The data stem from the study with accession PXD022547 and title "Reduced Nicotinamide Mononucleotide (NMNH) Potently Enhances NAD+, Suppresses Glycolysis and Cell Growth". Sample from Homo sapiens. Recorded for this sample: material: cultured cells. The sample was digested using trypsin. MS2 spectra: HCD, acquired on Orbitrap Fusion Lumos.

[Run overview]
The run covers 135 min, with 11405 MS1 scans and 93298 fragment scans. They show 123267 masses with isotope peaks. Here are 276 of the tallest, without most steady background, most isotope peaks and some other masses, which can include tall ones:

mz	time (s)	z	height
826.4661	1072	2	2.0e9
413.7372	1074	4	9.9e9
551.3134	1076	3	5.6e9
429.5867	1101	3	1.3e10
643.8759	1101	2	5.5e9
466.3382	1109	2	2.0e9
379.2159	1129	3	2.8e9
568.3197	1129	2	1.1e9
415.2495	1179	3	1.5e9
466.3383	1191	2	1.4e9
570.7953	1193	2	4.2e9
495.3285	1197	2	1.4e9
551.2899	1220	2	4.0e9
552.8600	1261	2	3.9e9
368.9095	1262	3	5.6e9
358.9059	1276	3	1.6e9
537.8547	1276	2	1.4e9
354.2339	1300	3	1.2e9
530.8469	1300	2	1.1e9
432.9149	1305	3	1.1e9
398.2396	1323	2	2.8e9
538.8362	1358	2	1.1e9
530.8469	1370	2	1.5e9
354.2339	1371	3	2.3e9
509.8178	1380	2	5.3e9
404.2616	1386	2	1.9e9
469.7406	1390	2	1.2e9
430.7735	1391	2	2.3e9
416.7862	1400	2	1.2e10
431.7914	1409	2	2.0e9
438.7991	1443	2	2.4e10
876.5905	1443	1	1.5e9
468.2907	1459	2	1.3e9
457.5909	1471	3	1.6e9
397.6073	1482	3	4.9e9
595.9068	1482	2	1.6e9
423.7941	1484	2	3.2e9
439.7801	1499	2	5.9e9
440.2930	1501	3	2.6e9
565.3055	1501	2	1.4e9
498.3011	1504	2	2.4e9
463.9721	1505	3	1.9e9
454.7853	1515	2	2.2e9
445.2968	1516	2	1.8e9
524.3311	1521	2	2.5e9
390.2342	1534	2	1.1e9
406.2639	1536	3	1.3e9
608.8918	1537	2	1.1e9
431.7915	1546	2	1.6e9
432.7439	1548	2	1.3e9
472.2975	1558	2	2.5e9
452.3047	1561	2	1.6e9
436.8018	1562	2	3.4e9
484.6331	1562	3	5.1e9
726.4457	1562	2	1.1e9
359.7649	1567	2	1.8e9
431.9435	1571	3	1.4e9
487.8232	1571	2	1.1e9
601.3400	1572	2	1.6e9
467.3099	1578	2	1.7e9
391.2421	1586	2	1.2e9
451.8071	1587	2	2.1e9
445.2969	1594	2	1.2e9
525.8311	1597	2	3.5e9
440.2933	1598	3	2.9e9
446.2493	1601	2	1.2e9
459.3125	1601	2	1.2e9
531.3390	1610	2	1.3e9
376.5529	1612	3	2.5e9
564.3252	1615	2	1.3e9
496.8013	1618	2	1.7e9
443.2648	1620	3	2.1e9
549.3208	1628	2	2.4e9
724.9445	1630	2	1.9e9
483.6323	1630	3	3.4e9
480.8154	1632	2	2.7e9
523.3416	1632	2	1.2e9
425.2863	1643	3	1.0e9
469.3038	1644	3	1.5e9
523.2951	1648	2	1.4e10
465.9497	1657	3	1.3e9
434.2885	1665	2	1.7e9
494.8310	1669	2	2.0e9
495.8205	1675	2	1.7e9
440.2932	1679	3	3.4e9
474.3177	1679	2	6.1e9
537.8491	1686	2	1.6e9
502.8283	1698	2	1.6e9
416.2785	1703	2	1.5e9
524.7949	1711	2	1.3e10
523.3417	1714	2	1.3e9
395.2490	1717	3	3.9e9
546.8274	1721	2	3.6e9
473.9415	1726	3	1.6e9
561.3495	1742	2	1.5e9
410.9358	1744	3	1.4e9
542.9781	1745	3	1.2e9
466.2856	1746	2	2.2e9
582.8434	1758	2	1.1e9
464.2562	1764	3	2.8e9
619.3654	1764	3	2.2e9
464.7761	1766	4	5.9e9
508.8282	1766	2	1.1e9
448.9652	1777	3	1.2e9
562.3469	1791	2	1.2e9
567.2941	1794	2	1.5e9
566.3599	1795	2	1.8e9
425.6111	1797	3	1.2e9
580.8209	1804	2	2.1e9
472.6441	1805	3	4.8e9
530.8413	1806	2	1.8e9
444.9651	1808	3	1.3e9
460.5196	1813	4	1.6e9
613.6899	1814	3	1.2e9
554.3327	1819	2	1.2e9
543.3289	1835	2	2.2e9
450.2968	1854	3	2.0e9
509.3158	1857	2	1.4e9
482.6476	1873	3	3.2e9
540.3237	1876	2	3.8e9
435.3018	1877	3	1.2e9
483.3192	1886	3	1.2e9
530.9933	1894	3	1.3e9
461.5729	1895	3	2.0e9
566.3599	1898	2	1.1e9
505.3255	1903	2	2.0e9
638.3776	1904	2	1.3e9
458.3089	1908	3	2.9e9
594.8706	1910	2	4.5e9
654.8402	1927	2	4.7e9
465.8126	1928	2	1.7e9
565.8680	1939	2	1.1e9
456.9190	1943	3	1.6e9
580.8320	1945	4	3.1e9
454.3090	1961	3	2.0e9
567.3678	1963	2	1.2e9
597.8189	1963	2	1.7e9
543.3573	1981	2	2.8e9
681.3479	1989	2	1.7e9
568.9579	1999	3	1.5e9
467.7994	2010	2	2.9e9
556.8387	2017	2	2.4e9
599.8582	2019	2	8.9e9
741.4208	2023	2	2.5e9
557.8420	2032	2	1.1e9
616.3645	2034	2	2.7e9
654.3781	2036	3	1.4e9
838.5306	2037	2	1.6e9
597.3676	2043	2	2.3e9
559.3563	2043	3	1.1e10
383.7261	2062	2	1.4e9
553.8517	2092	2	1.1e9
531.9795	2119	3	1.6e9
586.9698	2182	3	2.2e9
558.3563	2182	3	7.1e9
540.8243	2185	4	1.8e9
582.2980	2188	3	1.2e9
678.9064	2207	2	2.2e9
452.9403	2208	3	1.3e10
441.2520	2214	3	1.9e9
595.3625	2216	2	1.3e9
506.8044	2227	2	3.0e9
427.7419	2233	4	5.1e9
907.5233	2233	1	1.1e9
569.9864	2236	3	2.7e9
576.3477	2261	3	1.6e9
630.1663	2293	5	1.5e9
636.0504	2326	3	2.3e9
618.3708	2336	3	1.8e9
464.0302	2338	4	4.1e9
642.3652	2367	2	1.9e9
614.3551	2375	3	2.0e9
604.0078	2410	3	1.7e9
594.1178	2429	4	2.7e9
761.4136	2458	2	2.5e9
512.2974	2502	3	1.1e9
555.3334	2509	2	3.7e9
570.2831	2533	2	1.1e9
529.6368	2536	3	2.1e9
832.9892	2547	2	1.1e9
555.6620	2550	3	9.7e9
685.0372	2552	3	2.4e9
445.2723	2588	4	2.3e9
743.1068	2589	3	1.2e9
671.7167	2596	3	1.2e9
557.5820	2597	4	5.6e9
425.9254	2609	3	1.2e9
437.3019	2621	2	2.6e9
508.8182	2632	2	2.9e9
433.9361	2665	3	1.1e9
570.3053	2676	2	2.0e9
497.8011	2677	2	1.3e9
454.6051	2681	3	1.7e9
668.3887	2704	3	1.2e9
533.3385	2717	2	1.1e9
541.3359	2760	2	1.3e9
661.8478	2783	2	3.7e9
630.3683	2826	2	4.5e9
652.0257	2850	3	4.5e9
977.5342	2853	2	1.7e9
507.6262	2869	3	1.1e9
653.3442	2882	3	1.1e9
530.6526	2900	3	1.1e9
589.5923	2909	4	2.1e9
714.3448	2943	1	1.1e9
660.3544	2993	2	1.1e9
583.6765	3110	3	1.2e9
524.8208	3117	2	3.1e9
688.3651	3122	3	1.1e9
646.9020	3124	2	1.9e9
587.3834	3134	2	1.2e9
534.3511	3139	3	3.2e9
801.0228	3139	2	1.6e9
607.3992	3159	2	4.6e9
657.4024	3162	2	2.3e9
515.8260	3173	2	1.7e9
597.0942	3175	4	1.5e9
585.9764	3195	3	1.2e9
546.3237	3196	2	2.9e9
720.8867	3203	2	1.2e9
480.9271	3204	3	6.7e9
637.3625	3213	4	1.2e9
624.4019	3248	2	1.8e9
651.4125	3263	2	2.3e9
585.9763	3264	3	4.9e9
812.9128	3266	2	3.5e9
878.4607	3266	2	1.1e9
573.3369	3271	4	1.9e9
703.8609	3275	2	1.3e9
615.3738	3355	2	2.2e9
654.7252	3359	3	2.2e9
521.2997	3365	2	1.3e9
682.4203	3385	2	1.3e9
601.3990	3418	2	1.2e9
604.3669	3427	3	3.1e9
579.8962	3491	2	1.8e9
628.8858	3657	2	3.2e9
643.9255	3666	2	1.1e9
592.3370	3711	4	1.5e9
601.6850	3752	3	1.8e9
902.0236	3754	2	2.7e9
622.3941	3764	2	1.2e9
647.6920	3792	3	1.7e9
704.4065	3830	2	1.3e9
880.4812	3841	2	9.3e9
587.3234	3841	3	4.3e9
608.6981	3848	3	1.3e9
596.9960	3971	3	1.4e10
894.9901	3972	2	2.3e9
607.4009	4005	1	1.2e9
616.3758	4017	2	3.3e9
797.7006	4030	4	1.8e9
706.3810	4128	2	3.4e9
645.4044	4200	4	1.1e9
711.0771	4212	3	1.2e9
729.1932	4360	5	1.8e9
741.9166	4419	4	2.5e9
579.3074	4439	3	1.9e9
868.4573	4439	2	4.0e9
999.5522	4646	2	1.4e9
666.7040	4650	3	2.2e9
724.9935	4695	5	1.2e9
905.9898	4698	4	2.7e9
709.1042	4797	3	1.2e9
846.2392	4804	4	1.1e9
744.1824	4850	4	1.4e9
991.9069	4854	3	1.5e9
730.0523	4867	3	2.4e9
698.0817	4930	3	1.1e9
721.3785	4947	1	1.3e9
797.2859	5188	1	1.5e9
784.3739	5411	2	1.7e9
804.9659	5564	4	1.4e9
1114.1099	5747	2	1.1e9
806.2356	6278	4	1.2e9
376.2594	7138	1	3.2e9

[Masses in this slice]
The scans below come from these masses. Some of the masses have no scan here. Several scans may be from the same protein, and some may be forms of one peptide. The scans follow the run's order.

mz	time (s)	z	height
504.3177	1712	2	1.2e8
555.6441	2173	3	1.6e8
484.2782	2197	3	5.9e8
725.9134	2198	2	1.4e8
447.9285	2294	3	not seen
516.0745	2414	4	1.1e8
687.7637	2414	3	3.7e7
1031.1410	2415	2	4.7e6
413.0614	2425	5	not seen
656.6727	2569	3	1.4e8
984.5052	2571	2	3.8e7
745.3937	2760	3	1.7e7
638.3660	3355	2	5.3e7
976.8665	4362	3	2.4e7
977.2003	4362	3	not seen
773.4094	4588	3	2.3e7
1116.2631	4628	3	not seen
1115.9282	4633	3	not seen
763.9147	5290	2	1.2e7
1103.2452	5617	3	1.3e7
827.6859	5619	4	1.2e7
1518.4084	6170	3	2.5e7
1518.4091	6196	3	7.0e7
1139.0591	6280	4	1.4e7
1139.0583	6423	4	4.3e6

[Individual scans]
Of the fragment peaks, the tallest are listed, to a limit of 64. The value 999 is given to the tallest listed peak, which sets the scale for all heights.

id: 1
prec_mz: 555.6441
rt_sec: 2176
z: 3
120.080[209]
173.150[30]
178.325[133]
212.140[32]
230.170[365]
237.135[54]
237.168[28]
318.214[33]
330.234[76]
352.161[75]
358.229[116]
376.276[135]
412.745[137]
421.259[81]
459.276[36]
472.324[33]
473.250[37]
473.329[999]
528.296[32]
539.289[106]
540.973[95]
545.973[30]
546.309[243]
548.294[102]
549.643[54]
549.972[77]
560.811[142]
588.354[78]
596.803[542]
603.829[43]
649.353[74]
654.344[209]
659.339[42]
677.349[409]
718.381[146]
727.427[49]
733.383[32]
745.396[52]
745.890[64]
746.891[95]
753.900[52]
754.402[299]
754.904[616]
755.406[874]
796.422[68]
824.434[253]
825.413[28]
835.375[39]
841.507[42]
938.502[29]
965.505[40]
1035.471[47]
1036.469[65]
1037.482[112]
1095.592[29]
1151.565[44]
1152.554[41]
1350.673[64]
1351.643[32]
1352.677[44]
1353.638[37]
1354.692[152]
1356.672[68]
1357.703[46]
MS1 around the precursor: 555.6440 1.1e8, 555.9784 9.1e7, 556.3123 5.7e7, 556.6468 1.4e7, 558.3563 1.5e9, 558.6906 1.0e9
Annotated peaks:
376.276	y1+ +K(+229.16)
473.329	y2+ +P
237.168	y2++
588.354	y3+ +D
841.507	y5+ +PR
421.259	y5++
603.829	y8++ +SMF
358.229	b1+ +(+229.16)-Q
459.276	b2+ +T
546.309	b3+ +S
677.349	b4+ +M
539.289	b7++ +FPR
596.803	b8++ +D
727.427	y4-NH3+
412.745	y5-NH3++
528.296	b3-H2O+
659.339	b4-H2O+
330.234	a1+
649.353	a4+
549.643	p-H2O+++
549.972	p-NH3+++
120.080	F immonium
230.170	tag ion
Top candidate: (+229.16)-QTSMFPRDPK(+229.16) (confident, 99%)

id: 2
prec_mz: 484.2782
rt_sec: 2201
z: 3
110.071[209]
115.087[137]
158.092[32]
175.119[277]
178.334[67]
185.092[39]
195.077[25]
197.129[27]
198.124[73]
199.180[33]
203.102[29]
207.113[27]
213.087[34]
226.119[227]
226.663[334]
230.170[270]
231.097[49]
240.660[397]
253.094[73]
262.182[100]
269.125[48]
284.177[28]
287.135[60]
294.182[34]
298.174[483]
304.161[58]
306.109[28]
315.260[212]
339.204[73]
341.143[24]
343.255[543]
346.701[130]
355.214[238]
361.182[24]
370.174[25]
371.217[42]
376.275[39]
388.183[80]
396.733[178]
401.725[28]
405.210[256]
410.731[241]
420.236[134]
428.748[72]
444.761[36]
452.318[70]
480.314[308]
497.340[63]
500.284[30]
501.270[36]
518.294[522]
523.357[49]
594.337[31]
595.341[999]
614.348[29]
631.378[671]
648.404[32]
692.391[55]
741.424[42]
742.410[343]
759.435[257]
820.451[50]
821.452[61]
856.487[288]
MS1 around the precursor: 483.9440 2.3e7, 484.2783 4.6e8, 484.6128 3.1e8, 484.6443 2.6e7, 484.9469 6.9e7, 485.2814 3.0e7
Annotated peaks:
175.119	y1+ +R
304.161	y2+ +E
405.210	y3+ +T
518.294	y4+ +L
631.378	y5+ +L
759.435	y6+ +Q
856.487	y7+ +P
428.748	y7++
343.255	b1+ +(+229.16)-I
480.314	b2+ +H
240.660	b2++
595.341	b3+ +D
298.174	b3++
692.391	b4+ +P
346.701	b4++
820.451	b5+ +Q
410.731	b5++
158.092	y1-NH3+
287.135	y2-NH3+
388.183	y3-NH3+
500.284	y4-H2O+
501.270	y4-NH3+
614.348	y5-NH3+
741.424	y6-H2O+
742.410	y6-NH3+
371.217	y6-H2O++
420.236	y7-NH3++
401.725	b5-H2O++
315.260	a1+
452.318	a2+
185.092	internal DP-CO
198.124	internal PQ-CO
203.102	internal TE-CO
213.087	internal DP
226.119	internal PQ
231.097	internal TE
253.094	internal HD
339.204	internal PQL
341.143	internal DPQ
110.071	H immonium
230.170	tag ion
Top candidate: (+229.16)-IHDPQLLTER (confident, 99%)

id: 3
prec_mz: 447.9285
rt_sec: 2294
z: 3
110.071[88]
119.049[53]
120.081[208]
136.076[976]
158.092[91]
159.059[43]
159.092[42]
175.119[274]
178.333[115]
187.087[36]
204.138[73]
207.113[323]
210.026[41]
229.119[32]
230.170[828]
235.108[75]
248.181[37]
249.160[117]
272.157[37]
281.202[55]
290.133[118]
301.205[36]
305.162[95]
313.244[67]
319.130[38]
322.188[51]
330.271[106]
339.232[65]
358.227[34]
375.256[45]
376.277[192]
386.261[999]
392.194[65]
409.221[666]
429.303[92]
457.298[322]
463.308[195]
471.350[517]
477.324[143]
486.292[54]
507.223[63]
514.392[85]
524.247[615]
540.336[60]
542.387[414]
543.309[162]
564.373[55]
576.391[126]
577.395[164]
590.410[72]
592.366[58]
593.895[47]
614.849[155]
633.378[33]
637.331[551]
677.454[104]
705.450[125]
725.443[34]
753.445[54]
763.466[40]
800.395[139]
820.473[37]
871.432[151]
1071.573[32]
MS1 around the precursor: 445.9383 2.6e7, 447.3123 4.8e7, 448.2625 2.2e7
Annotated peaks:
175.119	y1+ +R
322.188	y2+ +F
409.221	y3+ +S
524.247	y4+ +D
637.331	y5+ +I
800.395	y6+ +Y
871.432	y7+ +A
614.849	y8++ +K(+229.16)
471.350	b2+ +IK(+229.16)
542.387	b3+ +A
705.450	b4+ +Y
158.092	y1-NH3+
305.162	y2-NH3+
392.194	y3-NH3+
507.223	y4-NH3+
514.392	a3+
677.454	a4+
207.113	internal AY-CO
229.119	internal ID
235.108	internal AY
429.303	internal K(+229.16)A
592.366	internal K(+229.16)AY
120.081	F immonium
136.076	Y immonium
230.170	tag ion
Top candidate: IK(+229.16)AYIDSFR (confident, 99%)

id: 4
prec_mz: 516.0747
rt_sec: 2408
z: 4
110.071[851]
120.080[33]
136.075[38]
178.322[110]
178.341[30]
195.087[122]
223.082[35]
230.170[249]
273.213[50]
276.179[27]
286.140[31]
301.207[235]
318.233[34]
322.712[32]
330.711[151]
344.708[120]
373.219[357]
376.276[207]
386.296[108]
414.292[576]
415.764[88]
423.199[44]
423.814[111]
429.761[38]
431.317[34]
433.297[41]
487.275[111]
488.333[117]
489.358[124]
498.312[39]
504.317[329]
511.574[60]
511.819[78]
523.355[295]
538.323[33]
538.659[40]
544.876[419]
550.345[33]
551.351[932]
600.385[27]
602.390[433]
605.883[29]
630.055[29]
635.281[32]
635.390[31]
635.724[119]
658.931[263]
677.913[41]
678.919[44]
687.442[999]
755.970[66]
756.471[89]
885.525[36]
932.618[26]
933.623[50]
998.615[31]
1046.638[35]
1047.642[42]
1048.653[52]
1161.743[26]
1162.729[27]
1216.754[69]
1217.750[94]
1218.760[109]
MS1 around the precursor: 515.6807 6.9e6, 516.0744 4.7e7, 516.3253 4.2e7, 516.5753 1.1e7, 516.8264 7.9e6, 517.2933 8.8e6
Annotated peaks:
376.276	y1+ +K(+229.16)
489.358	y2+ +I
423.814	y3++ +K(+229.16)
488.333	y4++ +E
544.876	y5++ +L
602.390	y6++ +D
658.931	y7++ +I
687.442	y8++ +G
755.970	y9++ +H
504.317	y9+++
301.207	b1+ +(+229.16)-A
414.292	b2+ +L
551.351	b3+ +H
276.179	b3++
344.708	b4++ +H
373.219	b5++ +G
429.761	b6++ +I
487.275	b7++ +D
273.213	a1+
386.296	a2+
523.355	a3+
511.574	p-H2O++++
511.819	p-NH3++++
195.087	internal HG
286.140	internal GID
423.199	internal HGID
110.071	H immonium
230.170	tag ion
756.471	y9++ M+1
Top candidate: (+229.16)-ALHHGIDLEK(+229.16)IK(+229.16) (confident, 99%)

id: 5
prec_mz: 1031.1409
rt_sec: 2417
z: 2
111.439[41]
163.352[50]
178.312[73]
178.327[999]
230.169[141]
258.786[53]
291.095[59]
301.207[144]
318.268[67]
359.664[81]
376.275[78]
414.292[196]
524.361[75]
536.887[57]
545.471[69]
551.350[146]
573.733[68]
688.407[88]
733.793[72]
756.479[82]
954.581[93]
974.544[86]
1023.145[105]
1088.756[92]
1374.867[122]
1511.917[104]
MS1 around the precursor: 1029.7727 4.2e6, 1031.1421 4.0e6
Same neutral mass as scan 4, at another charge and at about the same time. Shared peaks include scan 4's b1+, b2+, b3+ and y1+.
Annotated peaks:
376.275	y1+ +K(+229.16)
1088.756	y5+
301.207	b1+ +(+229.16)-A
414.292	b2+ +L
551.350	b3+ +H
688.407	b4+ +H
230.169	tag ion
Top candidate: (+229.16)-ALHHGIDLEK(+229.16)IK(+229.16) (confident, 99%)

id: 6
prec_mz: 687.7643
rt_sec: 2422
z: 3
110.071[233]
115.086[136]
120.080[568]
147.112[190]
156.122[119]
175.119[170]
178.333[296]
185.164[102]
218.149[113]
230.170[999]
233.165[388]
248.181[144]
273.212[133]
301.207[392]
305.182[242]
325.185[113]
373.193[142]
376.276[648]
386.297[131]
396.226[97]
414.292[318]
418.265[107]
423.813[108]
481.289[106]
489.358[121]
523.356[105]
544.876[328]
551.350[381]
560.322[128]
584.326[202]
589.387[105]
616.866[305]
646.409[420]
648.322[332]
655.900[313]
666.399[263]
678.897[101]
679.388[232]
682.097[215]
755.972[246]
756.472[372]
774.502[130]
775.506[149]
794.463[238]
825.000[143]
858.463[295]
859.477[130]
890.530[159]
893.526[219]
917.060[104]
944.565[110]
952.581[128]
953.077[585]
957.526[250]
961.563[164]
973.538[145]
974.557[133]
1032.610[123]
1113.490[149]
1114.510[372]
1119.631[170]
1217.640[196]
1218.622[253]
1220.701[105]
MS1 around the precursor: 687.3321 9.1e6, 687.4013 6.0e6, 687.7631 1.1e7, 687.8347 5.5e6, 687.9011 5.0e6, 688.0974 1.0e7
The same neutral mass as scan 4, in a different charge state and at about the same time. Shared peaks include that scan's b1+, b2+, b3+, y1+, y2+, y3++, y5++ and y9++.
Annotated peaks:
376.276	y1+ +K(+229.16)
489.358	y2+ +I
423.813	y3++ +K(+229.16)
544.876	y5++ +LE
755.972	y9++
301.207	b1+ +(+229.16)-A
414.292	b2+ +L
551.350	b3+ +H
973.538	b7+
273.212	a1+
386.297	a2+
523.356	a3+
110.071	H immonium
230.170	tag ion
756.472	y9++ M+1
Top candidate: (+229.16)-ALHHGIDLEK(+229.16)IK(+229.16) (confident, 99%)

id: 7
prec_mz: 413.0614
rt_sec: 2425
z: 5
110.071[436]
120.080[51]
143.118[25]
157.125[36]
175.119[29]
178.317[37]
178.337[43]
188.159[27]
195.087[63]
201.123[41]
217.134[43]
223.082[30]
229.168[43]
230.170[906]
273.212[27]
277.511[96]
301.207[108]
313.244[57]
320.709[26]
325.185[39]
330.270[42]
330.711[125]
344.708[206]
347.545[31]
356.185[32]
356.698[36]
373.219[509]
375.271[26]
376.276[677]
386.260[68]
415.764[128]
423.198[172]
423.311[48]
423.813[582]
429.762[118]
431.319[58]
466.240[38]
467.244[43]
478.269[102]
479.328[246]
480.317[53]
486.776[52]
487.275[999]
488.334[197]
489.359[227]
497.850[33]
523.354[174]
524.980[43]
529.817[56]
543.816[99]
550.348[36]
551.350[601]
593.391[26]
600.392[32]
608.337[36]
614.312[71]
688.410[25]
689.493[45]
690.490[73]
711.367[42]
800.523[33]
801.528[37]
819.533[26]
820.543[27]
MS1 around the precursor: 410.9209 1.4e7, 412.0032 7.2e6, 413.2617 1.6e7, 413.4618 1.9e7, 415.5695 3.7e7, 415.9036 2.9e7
The same neutral mass as scan 6, in a different charge state and at about the same time. Recurring here: that scan's b1+, b3+, y1+, y2+ and y3++.
Annotated peaks:
376.276	y1+ +K(+229.16)
489.359	y2+ +I
423.813	y3++ +K(+229.16)
488.334	y4++ +E
301.207	b1+ +(+229.16)-A
551.350	b3+ +LH
688.410	b4+ +H
344.708	b4++
373.219	b5++ +G
429.762	b6++ +I
487.275	b7++ +D
325.185	b7+++
543.816	b8++ +L
608.337	b9++ +E
524.980	b10+++ +K(+229.16)
479.328	y4-H2O++
478.269	b7-H2O++
273.212	a1+
523.354	a3+
195.087	internal HG
423.198	internal HGID
600.392	internal LEK(+229.16)
110.071	H immonium
230.170	tag ion
Top candidate: (+229.16)-ALHHGIDLEK(+229.16)IK(+229.16) (confident, 99%)

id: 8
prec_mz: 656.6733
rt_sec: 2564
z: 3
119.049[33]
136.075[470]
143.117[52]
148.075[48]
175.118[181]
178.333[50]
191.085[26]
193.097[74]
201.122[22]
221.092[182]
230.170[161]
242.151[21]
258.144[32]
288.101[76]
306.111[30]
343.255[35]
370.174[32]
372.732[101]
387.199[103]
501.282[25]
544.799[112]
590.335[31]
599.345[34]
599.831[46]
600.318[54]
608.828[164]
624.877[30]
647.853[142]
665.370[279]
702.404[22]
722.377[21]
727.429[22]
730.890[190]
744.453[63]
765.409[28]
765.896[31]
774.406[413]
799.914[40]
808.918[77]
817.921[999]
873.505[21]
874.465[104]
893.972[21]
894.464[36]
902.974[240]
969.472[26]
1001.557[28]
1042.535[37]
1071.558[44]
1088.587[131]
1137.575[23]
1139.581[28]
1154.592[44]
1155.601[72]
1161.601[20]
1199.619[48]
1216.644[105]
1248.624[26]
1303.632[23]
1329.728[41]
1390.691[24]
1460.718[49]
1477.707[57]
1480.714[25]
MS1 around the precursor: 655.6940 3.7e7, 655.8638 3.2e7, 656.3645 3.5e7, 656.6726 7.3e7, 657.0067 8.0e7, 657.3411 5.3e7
Annotated peaks:
175.118	y1+ +R
387.199	y3+ +PD
744.453	y4+ +K(+229.16)
372.732	y4++
873.505	y5+ +E
1001.557	y6+ +Q
501.282	y6++
1088.587	y7+ +S
544.799	y7++
1216.644	y8+ +Q
608.828	y8++
1329.728	y9+ +I
665.370	y9++
730.890	y10++ +M
774.406	y11++ +S
817.921	y12++ +S
874.465	y13++ +I
902.974	y14++ +G
221.092	b2+ +YG
370.174	y3-NH3+
727.429	y4-NH3+
1071.558	y7-NH3+
1199.619	y8-NH3+
600.318	y8-NH3++
722.377	y10-NH3++
765.896	y11-NH3++
808.918	y12-H2O++
893.972	y14-H2O++
894.464	y14-NH3++
193.097	a2+
201.122	internal IS
242.151	internal IQ
258.144	internal GIS
288.101	internal SSM-H2O
306.111	internal SSM
136.075	Y immonium
230.170	tag ion
Top candidate: YGISSMIQSQEK(+229.16)PDR (confident, 99%)

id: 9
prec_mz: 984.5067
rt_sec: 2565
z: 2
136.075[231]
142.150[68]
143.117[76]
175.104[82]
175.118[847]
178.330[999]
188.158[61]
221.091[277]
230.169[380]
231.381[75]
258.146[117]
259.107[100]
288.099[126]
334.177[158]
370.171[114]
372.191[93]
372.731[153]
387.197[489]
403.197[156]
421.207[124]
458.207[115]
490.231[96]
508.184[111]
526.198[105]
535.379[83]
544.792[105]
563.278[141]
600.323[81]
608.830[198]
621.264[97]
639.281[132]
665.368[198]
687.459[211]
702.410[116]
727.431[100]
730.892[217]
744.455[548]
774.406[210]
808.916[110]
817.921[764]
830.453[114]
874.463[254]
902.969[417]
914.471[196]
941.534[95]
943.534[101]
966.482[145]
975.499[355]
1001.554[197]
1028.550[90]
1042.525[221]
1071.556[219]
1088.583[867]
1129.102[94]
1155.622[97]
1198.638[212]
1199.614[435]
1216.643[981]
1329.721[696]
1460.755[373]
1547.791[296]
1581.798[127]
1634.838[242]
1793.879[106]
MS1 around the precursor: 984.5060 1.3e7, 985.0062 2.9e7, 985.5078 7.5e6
Same neutral mass as scan 8, at another charge and at about the same time. The peaks in common include that scan's y8++, y9+, y9++, y10++, y11++, y12++, y13++ and y14++.
Annotated peaks:
175.118	y1+ +R
387.197	y3+ +PD
744.455	y4+ +K(+229.16)
1001.554	y6+ +QE
1088.583	y7+ +S
544.792	y7++
1216.643	y8+ +Q
608.830	y8++
1329.721	y9+ +I
665.368	y9++
1460.755	y10+ +M
730.892	y10++
1547.791	y11+ +S
774.406	y11++
1634.838	y12+ +S
817.921	y12++
874.463	y13++ +I
902.969	y14++ +G
221.091	b2+ +YG
334.177	b3+ +I
421.207	b4+ +S
639.281	b6+ +SM
1581.798	b12+
1793.879	b14+ +PD
370.171	y3-NH3+
727.431	y4-NH3+
1071.556	y7-NH3+
1198.638	y8-H2O+
1199.614	y8-NH3+
600.323	y8-NH3++
808.916	y12-H2O++
403.197	b4-H2O+
490.231	b5-H2O+
621.264	b6-H2O+
975.499	p-H2O++
258.146	internal GIS
136.075	Y immonium
230.169	tag ion
Top candidate: YGISSMIQSQEK(+229.16)PDR (confident, 99%)

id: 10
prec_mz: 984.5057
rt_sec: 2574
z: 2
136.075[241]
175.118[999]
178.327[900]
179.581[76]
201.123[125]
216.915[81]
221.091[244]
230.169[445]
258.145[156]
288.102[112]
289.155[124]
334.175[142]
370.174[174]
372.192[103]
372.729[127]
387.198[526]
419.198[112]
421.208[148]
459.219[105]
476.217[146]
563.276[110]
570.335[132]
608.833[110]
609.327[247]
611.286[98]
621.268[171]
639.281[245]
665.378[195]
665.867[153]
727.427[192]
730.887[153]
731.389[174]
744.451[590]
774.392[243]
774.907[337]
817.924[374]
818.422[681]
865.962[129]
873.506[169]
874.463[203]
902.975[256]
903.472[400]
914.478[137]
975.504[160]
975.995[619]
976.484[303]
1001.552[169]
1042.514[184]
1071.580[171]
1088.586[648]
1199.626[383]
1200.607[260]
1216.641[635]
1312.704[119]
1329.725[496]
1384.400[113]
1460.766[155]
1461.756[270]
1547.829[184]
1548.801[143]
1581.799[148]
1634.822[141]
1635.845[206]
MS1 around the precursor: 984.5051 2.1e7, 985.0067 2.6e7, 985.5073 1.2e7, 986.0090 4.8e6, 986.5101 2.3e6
The same neutral mass as scan 8, at another charge and at about the same time. Shared peaks include that scan's y8++, y9+, y9++, y10++, y11++, y12++, y13++ and y14++.
Annotated peaks:
175.118	y1+ +R
387.198	y3+ +PD
744.451	y4+ +K(+229.16)
873.506	y5+ +E
1001.552	y6+ +Q
1088.586	y7+ +S
1216.641	y8+ +Q
608.833	y8++
1329.725	y9+ +I
665.378	y9++
1460.766	y10+ +M
730.887	y10++
1547.829	y11+ +S
774.392	y11++
1634.822	y12+ +S
817.924	y12++
874.463	y13++ +I
902.975	y14++ +G
221.091	b2+ +YG
334.175	b3+ +I
421.208	b4+ +S
639.281	b6+ +SM
1581.799	b12+
370.174	y3-NH3+
727.427	y4-NH3+
1071.580	y7-NH3+
1199.626	y8-NH3+
1312.704	y9-NH3+
865.962	y13-NH3++
621.268	b6-H2O+
611.286	a6+
975.504	p-H2O++
975.995	p-NH3++
201.123	internal IS
258.145	internal GIS
136.075	Y immonium
230.169	tag ion
731.389	y10++ M+1
818.422	y12++ M+1
903.472	y14++ M+1
Top candidate: YGISSMIQSQEK(+229.16)PDR (confident, 99%)

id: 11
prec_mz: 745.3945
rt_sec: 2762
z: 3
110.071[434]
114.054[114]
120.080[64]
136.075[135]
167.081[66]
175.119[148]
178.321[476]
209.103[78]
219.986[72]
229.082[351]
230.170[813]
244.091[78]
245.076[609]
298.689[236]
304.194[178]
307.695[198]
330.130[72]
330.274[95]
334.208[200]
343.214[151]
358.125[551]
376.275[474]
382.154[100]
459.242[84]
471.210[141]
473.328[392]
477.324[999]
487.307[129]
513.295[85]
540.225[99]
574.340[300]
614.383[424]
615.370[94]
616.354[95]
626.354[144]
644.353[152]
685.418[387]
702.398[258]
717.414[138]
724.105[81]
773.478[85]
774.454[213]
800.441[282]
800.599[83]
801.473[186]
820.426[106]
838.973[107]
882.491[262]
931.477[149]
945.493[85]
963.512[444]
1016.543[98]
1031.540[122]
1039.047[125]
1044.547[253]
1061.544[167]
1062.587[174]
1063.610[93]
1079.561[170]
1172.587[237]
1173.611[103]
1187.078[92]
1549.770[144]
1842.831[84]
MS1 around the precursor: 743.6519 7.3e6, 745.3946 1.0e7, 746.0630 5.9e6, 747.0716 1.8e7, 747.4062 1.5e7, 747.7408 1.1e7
Annotated peaks:
376.275	y1+ +K(+229.16)
477.324	y2+ +T
614.383	y3+ +H
307.695	y3++
685.418	y4+ +A
343.214	y4++
800.441	y5+ +D
963.512	y6+ +Y
1062.587	y7+ +V
774.454	y9++ +K(+229.16)Q
838.973	y10++ +E
882.491	y11++ +S
626.354	y12+++ +L
114.054	b1+ +(+42.01)-A
229.082	b2+ +D
358.125	b3+ +E
471.210	b4+ +L
1044.547	b7+ +SEK(+229.16)
1172.587	b8+ +Q
1549.770	b11+ +VYD
298.689	y3-H2O++
334.208	y4-H2O++
945.493	y6-H2O+
1173.611	y8-NH3+
540.225	b5-H2O+
330.130	a3+
1016.543	a7+
209.103	internal AH
245.076	internal DE
487.307	internal EK(+229.16)
574.340	internal SEK(+229.16)
615.370	internal EK(+229.16)Q
702.398	internal SEK(+229.16)Q
110.071	H immonium
136.075	Y immonium
230.170	tag ion
Top candidate: (+42.01)-ADELSEK(+229.16)QVYDAHTK(+229.16) (confident, 99%)

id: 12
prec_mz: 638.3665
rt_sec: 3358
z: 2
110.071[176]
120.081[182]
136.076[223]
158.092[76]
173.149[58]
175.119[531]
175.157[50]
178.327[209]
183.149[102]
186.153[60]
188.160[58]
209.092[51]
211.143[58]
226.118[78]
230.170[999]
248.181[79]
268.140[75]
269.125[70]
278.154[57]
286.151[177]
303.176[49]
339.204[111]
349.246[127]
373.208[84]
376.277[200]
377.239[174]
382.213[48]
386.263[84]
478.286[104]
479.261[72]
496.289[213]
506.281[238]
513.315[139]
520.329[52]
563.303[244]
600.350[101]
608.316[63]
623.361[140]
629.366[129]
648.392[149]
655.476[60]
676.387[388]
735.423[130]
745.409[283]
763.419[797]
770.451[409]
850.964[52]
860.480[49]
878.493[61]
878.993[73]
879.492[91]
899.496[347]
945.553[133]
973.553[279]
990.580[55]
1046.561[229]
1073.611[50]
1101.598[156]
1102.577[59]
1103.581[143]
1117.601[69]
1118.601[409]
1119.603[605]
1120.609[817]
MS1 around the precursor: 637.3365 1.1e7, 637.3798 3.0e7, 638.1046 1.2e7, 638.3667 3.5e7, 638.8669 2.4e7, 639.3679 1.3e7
Annotated peaks:
175.119	y1+ +R
303.176	y2+ +Q
513.315	y4+ +PL
600.350	y5+ +S
770.451	y7+ +GL
899.496	y8+ +E
377.239	b1+ +(+229.16)-F
506.281	b2+ +E
563.303	b3+ +G
676.387	b4+ +L
763.419	b5+ +S
860.480	b6+ +P
973.553	b7+ +L
158.092	y1-NH3+
286.151	y2-NH3+
496.289	y4-NH3+
745.409	b5-H2O+
349.246	a1+
478.286	a2+
648.392	a4+
735.423	a5+
629.366	p-H2O++
183.149	internal PL-CO
211.143	internal PL
339.204	internal PLQ
120.081	F immonium
230.170	tag ion
Top candidate: (+229.16)-FEGLSPLQR (confident, 99%)

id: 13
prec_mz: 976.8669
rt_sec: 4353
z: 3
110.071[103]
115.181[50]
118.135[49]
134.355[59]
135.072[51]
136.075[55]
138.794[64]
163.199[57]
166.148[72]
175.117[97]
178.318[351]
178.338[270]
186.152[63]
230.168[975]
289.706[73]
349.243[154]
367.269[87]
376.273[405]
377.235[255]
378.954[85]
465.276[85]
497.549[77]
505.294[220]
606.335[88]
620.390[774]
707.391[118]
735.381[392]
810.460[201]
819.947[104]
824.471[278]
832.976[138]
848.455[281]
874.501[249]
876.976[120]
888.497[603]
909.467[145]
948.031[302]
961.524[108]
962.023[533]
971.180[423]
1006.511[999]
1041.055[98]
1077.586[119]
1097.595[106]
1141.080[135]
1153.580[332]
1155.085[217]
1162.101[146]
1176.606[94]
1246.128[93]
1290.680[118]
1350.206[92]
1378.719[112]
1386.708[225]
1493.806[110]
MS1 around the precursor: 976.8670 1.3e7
Annotated peaks:
376.273	y1+ +K(+229.16)
620.390	y3+ +PF
909.467	y5+ +C(+57.02)E
1006.511	y6+ +P
1153.580	y7+ +F
819.947	y9++ +K(+229.16)Q
876.976	y10++ +N
1041.055	y13++ +QTV
1097.595	y14++ +I
1162.101	y15++ +E
377.235	b1+ +(+229.16)-F
505.294	b2+ +Q
606.335	b3+ +T
735.381	b4+ +E
848.455	b5+ +I
1290.680	b9+
824.471	b10++ +K(+229.16)
888.497	b11++ +Q
962.023	b12++ +F
1155.085	b15++ +PC(+57.02)E
349.243	a1+
971.180	p-NH3+++
230.168	tag ion
Top candidate: (+229.16)-FQTEIQTVNK(+229.16)QFPC(+57.02)EPFK(+229.16) (confident, 99%)

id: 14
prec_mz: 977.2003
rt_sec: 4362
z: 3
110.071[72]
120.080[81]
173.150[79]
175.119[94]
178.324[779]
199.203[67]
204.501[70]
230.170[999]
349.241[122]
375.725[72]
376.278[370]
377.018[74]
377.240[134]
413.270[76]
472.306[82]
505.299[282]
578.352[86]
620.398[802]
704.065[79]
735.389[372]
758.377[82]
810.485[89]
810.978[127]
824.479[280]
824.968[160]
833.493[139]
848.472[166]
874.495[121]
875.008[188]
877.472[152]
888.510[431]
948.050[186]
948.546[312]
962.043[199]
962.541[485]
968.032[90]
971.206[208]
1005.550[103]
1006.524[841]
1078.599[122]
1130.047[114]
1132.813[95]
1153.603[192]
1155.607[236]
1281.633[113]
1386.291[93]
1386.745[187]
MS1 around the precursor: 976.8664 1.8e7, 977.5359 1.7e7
Annotated peaks:
376.278	y1+ +K(+229.16)
620.398	y3+ +PF
1006.524	y6+ +PC(+57.02)E
1153.603	y7+ +F
377.240	b1+ +(+229.16)-F
505.299	b2+ +Q
735.389	b4+ +TE
848.472	b5+ +I
824.479	b10++
888.510	b11++ +Q
962.043	b12++ +F
968.032	y12-H2O++
349.241	a1+
578.352	a3+
472.306	internal NK(+229.16)
120.080	F immonium
230.170	tag ion
962.541	b12++ M+1
Top candidate: (+229.16)-FQTEIQTVNK(+229.16)QFPC(+57.02)EPFK(+229.16) as its M+1 isotope (confident, 99%)

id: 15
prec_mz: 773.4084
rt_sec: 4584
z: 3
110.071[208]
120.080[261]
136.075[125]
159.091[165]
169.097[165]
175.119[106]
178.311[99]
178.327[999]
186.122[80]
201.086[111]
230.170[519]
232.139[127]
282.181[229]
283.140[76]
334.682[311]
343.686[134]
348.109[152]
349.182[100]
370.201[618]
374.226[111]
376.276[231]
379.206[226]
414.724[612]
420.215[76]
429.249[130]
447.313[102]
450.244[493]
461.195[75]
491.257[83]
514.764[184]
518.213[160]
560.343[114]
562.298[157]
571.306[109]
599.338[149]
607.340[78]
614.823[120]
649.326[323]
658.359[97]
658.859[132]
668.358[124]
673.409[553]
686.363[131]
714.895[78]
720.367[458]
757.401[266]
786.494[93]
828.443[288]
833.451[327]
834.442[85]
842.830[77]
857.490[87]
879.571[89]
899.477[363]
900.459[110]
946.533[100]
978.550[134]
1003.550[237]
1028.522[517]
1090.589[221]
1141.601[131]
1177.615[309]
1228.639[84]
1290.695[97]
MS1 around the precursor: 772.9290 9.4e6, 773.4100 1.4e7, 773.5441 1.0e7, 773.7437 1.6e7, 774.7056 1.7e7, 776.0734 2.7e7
Annotated peaks:
175.119	y1+ +R
349.182	y3+ +SS
420.215	y4+ +A
491.257	y5+ +A
562.298	y6+ +A
649.326	y7+ +S
720.367	y8+ +A
833.451	y9+ +L
946.533	y10+ +L
1003.550	y11+ +G
1090.589	y12+ +S
1177.615	y13+ +S
1290.695	y14+ +L
374.226	b2+ +(+229.16)-GS
599.338	b4+ +PQ
686.363	b5+ +S
757.401	b6+ +A
828.443	b7+ +A
899.477	b8+ +A
1028.522	b9+ +E
1141.601	b10+ +L
1228.639	b11+ +S
668.358	b5-H2O+
230.170	tag ion
Top candidate: (+229.16)-GSPQSAAAELSSGLLASAAASSR (confident, 99%)

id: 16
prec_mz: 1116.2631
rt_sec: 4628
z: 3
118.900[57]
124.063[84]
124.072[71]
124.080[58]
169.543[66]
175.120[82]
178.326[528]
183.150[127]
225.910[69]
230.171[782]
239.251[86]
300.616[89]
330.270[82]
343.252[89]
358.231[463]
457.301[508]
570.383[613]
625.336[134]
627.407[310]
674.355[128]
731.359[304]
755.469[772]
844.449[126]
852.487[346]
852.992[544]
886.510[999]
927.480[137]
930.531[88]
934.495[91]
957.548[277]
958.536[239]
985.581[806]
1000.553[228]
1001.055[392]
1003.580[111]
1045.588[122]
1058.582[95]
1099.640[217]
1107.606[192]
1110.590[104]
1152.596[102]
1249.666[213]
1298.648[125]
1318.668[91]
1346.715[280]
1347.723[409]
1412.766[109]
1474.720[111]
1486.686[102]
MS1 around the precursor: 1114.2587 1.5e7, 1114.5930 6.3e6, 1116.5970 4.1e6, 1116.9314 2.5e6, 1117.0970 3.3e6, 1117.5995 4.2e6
Annotated peaks:
175.120	y1+ +R
927.480	y7+
1152.596	y9+ +PQ
1249.666	y10+ +P
625.336	y10++
1346.715	y11+ +P
852.487	y12++ +K(+229.16)
958.536	y14++ +PD
1058.582	y16++ +SL
731.359	b5+
844.449	b6+ +I
1000.553	b14++
1412.766	b11-H2O+
230.171	tag ion
852.992	y12++ M+1
1001.055	b14++ M+1
1347.723	y11+ M+1
Top candidate: (+229.16)-SQGNDILC(+57.02)LSLPDK(+229.16)PPPQPQQWNVR as its M+1 isotope (probable, 85%); or something unlisted (unlikely, 15%)

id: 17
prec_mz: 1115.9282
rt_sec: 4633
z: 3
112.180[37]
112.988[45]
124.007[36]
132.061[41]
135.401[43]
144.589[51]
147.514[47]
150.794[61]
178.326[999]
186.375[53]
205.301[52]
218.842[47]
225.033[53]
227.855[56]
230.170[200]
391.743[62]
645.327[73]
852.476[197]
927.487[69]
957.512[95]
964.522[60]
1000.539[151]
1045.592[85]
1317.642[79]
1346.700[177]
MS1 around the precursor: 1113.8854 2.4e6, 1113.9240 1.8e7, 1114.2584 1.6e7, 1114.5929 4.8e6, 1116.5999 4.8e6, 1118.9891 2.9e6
Annotated peaks:
927.487	y7+
1346.700	y11+
852.476	y12++ +K(+229.16)
957.512	b7+
1317.642	b10+ +C(+57.02)LS
1000.539	b14++
645.327	internal PPPQPQ
230.170	tag ion
Top candidate: (+229.16)-SQGNDILC(+57.02)LSLPDK(+229.16)PPPQPQQWNVR (possible, 60%); or something unlisted (possible, 40%)

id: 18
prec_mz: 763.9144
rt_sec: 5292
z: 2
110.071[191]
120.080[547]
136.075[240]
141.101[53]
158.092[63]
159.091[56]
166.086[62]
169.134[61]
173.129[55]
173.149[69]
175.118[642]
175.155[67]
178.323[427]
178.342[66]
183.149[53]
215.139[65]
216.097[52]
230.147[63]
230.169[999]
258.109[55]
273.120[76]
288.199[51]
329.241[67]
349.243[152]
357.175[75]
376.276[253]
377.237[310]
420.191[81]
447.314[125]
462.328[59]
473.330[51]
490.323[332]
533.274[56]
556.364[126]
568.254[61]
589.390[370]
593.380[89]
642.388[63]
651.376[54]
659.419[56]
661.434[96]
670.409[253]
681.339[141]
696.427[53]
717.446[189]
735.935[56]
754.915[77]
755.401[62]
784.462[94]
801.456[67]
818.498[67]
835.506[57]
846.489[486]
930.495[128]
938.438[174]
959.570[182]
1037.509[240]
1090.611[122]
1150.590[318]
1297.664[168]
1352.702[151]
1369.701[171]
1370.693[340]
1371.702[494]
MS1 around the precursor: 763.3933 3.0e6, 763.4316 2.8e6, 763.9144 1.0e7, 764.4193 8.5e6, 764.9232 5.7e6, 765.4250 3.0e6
Annotated peaks:
175.118	y1+ +R
568.254	y4+ +MFD
681.339	y5+ +I
938.438	y7+ +QE
1037.509	y8+ +V
1150.590	y9+ +L
377.237	b1+ +(+229.16)-F
490.323	b2+ +L
589.390	b3+ +V
717.446	b4+ +Q
846.489	b5+ +E
959.570	b6+ +I
1090.611	b7+ +M
1352.702	b9+ +FD
158.092	y1-NH3+
273.120	y2-NH3+
420.191	y3-NH3+
349.243	a1+
462.328	a2+
818.498	a5+
754.915	p-H2O++
755.401	p-NH3++
258.109	internal QE
357.175	internal VQE
120.080	F immonium
230.169	tag ion
Top candidate: (+229.16)-FLVQEIMFDR (confident, 99%)

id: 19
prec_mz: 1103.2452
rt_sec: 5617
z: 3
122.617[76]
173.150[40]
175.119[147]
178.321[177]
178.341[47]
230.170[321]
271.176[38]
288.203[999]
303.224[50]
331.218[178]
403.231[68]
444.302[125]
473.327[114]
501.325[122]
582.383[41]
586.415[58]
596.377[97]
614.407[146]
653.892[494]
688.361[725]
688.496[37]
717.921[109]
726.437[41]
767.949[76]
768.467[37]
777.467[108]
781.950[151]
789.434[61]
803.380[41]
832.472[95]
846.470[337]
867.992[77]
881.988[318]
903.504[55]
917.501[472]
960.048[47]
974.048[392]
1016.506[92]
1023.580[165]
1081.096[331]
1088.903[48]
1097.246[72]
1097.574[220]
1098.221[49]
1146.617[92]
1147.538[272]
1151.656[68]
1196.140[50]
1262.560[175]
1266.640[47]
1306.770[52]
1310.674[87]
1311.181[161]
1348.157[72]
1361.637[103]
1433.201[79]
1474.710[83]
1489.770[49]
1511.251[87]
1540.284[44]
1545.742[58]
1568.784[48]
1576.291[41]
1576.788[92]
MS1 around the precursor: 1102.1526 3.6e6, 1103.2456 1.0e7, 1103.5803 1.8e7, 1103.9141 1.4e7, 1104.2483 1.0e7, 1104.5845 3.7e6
Annotated peaks:
175.119	y1+ +R
288.203	y2+ +L
403.231	y3+ +D
688.361	y6+ +GVE
803.380	y7+ +D
1016.506	y9+ +VN
1147.538	y10+ +M
1262.560	y11+ +D
1361.637	y12+ +V
1474.710	y13+ +L
1545.742	y14+ +A
331.218	b1+ +(+229.16)-T
444.302	b2+ +L
501.325	b3+ +G
614.407	b4+ +L
777.467	b5+ +Y
596.377	b7++ +GK(+229.16)
1306.770	b8+ +D
653.892	b8++
717.921	b9++ +Q
781.950	b10++ +Q
846.470	b11++ +E
881.988	b12++ +A
917.501	b13++ +A
974.048	b14++ +L
1023.580	b15++ +V
1081.096	b16++ +D
1146.617	b17++ +M
1196.140	b18++ +V
1310.674	b20++ +ND
271.176	y2-NH3+
303.224	a1+
473.327	a3+
586.415	a4+
1097.246	p-H2O+++
1097.574	p-NH3+++
230.170	tag ion
1311.181	b20++ M+1
Top candidate: (+229.16)-TLGLYGK(+229.16)DQQEAALVDMVNDGVEDLR (confident, 99%)

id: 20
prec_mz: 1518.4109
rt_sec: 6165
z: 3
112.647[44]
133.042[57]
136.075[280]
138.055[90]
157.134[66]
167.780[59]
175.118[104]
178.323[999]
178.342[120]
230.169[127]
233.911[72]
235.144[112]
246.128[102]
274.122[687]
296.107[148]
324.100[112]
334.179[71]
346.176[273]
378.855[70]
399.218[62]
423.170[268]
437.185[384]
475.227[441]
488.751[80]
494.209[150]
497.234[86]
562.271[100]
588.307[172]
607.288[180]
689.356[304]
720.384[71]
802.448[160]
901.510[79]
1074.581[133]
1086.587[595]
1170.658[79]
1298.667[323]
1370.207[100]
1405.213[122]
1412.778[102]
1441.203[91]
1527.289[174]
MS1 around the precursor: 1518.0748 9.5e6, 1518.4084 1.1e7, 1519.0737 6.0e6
Annotated peaks:
175.118	y1+ +R
475.227	y4+ +GNE
588.307	y5+ +I
689.356	y6+ +T
802.448	y7+ +I
901.510	y8+ +V
1086.587	y10+ +GQ
1298.667	y12+ +PD
1074.581	y17++
1405.213	y24++
274.122	b2+ +LC(+57.02)
437.185	b3+ +Y
607.288	b5+ +VA
720.384	b6+ +L
246.128	a2+
296.107	internal C(+57.02)Y-CO
324.100	internal C(+57.02)Y
423.170	internal C(+57.02)YV
494.209	internal C(+57.02)YVA
497.234	internal PDGQV
133.042	C(cam) immonium
136.075	Y immonium
230.169	tag ion
Top candidate: LC(+57.02)YVALDFENEM(+15.99)ATAASSSSLEK(+229.16)SYELPDGQVITIGNER (probable, 90%)

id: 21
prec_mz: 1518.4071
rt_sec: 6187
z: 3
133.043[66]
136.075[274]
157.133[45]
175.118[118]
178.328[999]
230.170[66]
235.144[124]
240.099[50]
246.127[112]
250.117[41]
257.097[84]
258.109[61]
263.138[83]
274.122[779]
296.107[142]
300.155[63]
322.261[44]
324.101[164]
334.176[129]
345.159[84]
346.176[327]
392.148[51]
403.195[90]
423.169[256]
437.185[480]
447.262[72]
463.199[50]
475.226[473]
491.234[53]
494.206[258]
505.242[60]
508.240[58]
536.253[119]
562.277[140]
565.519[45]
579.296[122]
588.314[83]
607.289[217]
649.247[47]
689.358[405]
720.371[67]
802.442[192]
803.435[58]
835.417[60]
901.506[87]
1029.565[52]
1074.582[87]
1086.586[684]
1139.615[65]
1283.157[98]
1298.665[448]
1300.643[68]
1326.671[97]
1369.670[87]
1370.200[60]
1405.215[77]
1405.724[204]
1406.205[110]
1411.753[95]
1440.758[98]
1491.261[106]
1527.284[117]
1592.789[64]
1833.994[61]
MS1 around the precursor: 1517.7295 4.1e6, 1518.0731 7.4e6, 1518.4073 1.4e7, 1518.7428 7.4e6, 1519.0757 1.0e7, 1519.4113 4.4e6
Same precursor as scan 20 and at about the same time. The peaks in common include scan 20's y5+, y6+, y7+, y8+, y10+, y12+, y17++ and y24++.
Annotated peaks:
175.118	y1+ +R
475.226	y4+ +GNE
588.314	y5+ +I
689.358	y6+ +T
802.442	y7+ +I
901.506	y8+ +V
1029.565	y9+ +Q
1086.586	y10+ +G
1298.665	y12+ +PD
1411.753	y13+ +L
1074.582	y17++
1405.215	y24++
1440.758	y25++ +A
1491.261	y26++ +T
274.122	b2+ +LC(+57.02)
437.185	b3+ +Y
536.253	b4+ +V
607.289	b5+ +A
720.371	b6+ +L
246.127	a2+
579.296	a5+
235.144	internal YV-CO
263.138	internal YV
296.107	internal C(+57.02)Y-CO
300.155	internal ALD
324.101	internal C(+57.02)Y
334.176	internal YVA
423.169	internal C(+57.02)YV
447.262	internal YVAL
494.206	internal C(+57.02)YVA
133.043	C(cam) immonium
136.075	Y immonium
230.170	tag ion
1405.724	y24++ M+1
Top candidate: LC(+57.02)YVALDFENEM(+15.99)ATAASSSSLEK(+229.16)SYELPDGQVITIGNER (confident, 99%)

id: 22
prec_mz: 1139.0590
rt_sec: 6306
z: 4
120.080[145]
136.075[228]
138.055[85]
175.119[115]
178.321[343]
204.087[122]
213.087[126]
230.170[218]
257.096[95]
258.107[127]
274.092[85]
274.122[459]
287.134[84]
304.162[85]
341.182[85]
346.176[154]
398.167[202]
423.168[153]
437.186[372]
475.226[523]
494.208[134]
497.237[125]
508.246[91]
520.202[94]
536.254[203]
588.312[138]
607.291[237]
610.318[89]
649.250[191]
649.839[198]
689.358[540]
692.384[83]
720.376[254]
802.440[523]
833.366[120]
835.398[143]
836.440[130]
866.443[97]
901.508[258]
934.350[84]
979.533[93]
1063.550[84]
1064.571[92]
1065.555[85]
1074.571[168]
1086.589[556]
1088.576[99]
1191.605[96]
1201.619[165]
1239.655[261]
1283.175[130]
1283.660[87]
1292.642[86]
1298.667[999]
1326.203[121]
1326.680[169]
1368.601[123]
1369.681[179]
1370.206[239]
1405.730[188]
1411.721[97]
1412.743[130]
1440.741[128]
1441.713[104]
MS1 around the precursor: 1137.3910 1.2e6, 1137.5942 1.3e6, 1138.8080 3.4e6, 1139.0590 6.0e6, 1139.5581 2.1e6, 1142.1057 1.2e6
Same neutral mass as scan 20, at another charge, but 2 min later. Shared peaks include that scan's y4+, y5+, y6+, y7+, y8+, y10+, y12+ and y17++.
Annotated peaks:
175.119	y1+ +R
304.162	y2+ +E
475.226	y4+ +GN
588.312	y5+ +I
689.358	y6+ +T
802.440	y7+ +I
901.508	y8+ +V
1086.589	y10+ +GQ
1201.619	y11+ +D
1298.667	y12+ +P
649.839	y12++
1074.571	y17++
1326.203	y22++
1440.741	y25++ +AAS
274.122	b2+ +LC(+57.02)
437.186	b3+ +Y
536.254	b4+ +V
607.291	b5+ +A
720.376	b6+ +L
835.398	b7+ +D
287.134	y2-NH3+
692.384	a6+
213.087	internal PD
398.167	internal PDGQ
423.168	internal C(+57.02)YV
494.208	internal C(+57.02)YVA
497.237	internal PDGQV
520.202	internal FENE
610.318	internal PDGQVI
120.080	F immonium
136.075	Y immonium
230.170	tag ion
Top candidate: LC(+57.02)YVALDFENEM(+15.99)ATAASSSSLEK(+229.16)SYELPDGQVITIGNER (probable, 90%)

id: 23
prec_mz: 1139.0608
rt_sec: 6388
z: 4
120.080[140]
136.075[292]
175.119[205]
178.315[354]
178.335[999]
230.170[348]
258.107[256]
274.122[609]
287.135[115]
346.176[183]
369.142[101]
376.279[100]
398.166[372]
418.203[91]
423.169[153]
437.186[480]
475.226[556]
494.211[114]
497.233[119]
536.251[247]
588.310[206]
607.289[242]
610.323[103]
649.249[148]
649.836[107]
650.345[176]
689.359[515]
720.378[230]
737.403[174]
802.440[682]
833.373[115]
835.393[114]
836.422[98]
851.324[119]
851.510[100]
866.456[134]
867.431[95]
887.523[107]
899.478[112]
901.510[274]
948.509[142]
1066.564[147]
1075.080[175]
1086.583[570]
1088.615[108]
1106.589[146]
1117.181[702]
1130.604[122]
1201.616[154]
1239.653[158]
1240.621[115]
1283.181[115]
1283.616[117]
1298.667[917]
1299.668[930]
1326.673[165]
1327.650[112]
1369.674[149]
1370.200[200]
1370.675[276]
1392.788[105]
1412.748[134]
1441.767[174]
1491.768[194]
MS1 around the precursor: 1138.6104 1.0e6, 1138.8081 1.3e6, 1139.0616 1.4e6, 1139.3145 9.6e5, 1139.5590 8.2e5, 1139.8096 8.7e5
The same neutral mass as scan 20, at another charge, but 4 min later. The peaks in common include that scan's y1+, y4+, y5+, y6+, y7+, y8+, y10+ and y12+.
Annotated peaks:
175.119	y1+ +R
418.203	y3+ +NE
475.226	y4+ +G
588.310	y5+ +I
689.359	y6+ +T
802.440	y7+ +I
901.510	y8+ +V
1086.583	y10+ +GQ
1201.616	y11+ +D
1298.667	y12+ +P
649.836	y12++
274.122	b2+ +LC(+57.02)
437.186	b3+ +Y
536.251	b4+ +V
607.289	b5+ +A
720.378	b6+ +L
835.393	b7+ +D
287.135	y2-NH3+
398.166	internal PDGQ
423.169	internal C(+57.02)YV
497.233	internal PDGQV
610.323	internal PDGQVI
737.403	internal EK(+229.16)SY
120.080	F immonium
136.075	Y immonium
230.170	tag ion
1299.668	y12+ M+1
Top candidate: LC(+57.02)YVALDFENEM(+15.99)ATAASSSSLEK(+229.16)SYELPDGQVITIGNER (probable, 90%)

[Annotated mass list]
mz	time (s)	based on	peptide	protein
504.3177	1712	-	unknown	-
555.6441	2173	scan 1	(+229.16)-QTSMFPRDPK(+229.16)	DARS1
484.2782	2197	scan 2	(+229.16)-IHDPQLLTER	DARS1
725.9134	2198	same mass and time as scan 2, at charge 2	(+229.16)-IHDPQLLTER	DARS1
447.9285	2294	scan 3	IK(+229.16)AYIDSFR	DARS1
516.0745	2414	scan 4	(+229.16)-ALHHGIDLEK(+229.16)IK(+229.16)	DARS1
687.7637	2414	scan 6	(+229.16)-ALHHGIDLEK(+229.16)IK(+229.16)	DARS1
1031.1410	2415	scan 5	(+229.16)-ALHHGIDLEK(+229.16)IK(+229.16)	DARS1
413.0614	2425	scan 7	(+229.16)-ALHHGIDLEK(+229.16)IK(+229.16)	DARS1
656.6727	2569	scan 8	YGISSMIQSQEK(+229.16)PDR	DARS1
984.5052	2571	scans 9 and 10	YGISSMIQSQEK(+229.16)PDR	DARS1
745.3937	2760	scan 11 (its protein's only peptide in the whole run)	(+42.01)-ADELSEK(+229.16)QVYDAHTK(+229.16)	CAV1 (rests on one peptide)
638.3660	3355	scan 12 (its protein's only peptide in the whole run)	(+229.16)-FEGLSPLQR	BOLA1 (rests on one peptide)
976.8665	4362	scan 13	(+229.16)-FQTEIQTVNK(+229.16)QFPC(+57.02)EPFK(+229.16)	DARS1
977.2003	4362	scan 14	(+229.16)-FQTEIQTVNK(+229.16)QFPC(+57.02)EPFK(+229.16) as its M+1 isotope	DARS1
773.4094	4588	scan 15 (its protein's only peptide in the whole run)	(+229.16)-GSPQSAAAELSSGLLASAAASSR	FOXC1 (rests on one peptide)
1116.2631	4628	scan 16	(+229.16)-SQGNDILC(+57.02)LSLPDK(+229.16)PPPQPQQWNVR as its M+1 isotope	NCAPD3
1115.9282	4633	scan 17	(+229.16)-SQGNDILC(+57.02)LSLPDK(+229.16)PPPQPQQWNVR (uncertain)	NCAPD3, if the peptide is right
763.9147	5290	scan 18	(+229.16)-FLVQEIMFDR	NCAPD3
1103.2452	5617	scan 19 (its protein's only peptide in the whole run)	(+229.16)-TLGLYGK(+229.16)DQQEAALVDMVNDGVEDLR	GSTP1 (rests on one peptide)
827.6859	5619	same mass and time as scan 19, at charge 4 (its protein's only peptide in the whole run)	(+229.16)-TLGLYGK(+229.16)DQQEAALVDMVNDGVEDLR	GSTP1 (rests on one peptide)
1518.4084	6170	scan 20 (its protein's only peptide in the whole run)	LC(+57.02)YVALDFENEM(+15.99)ATAASSSSLEK(+229.16)SYELPDGQVITIGNER	ACTC1 (or a close relative) (rests on one peptide)
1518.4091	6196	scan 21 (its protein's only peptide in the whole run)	LC(+57.02)YVALDFENEM(+15.99)ATAASSSSLEK(+229.16)SYELPDGQVITIGNER	ACTC1 (or a close relative) (rests on one peptide)
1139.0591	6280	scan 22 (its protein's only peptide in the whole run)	LC(+57.02)YVALDFENEM(+15.99)ATAASSSSLEK(+229.16)SYELPDGQVITIGNER	ACTC1 (or a close relative) (rests on one peptide)
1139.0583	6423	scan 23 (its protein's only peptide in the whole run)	LC(+57.02)YVALDFENEM(+15.99)ATAASSSSLEK(+229.16)SYELPDGQVITIGNER	ACTC1 (or a close relative) (rests on one peptide)

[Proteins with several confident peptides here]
- Scans 1, 2, 3, 4, 5, 6, 7, 8, 9, 10, 13 and 14: 6 peptides of Aspartate--tRNA ligase, cytoplasmic (DARS1, P14868). These scans cover residues 29-43, 321-338, 432-460 and 488-497 of its 501 residues.
- Scans 16 and 18: 2 peptides of Condensin-2 complex subunit D3 (NCAPD3, P42695). These scans cover residues 443-452 and 1449-1473 of its 1498 residues. Scan 17 may belong here too.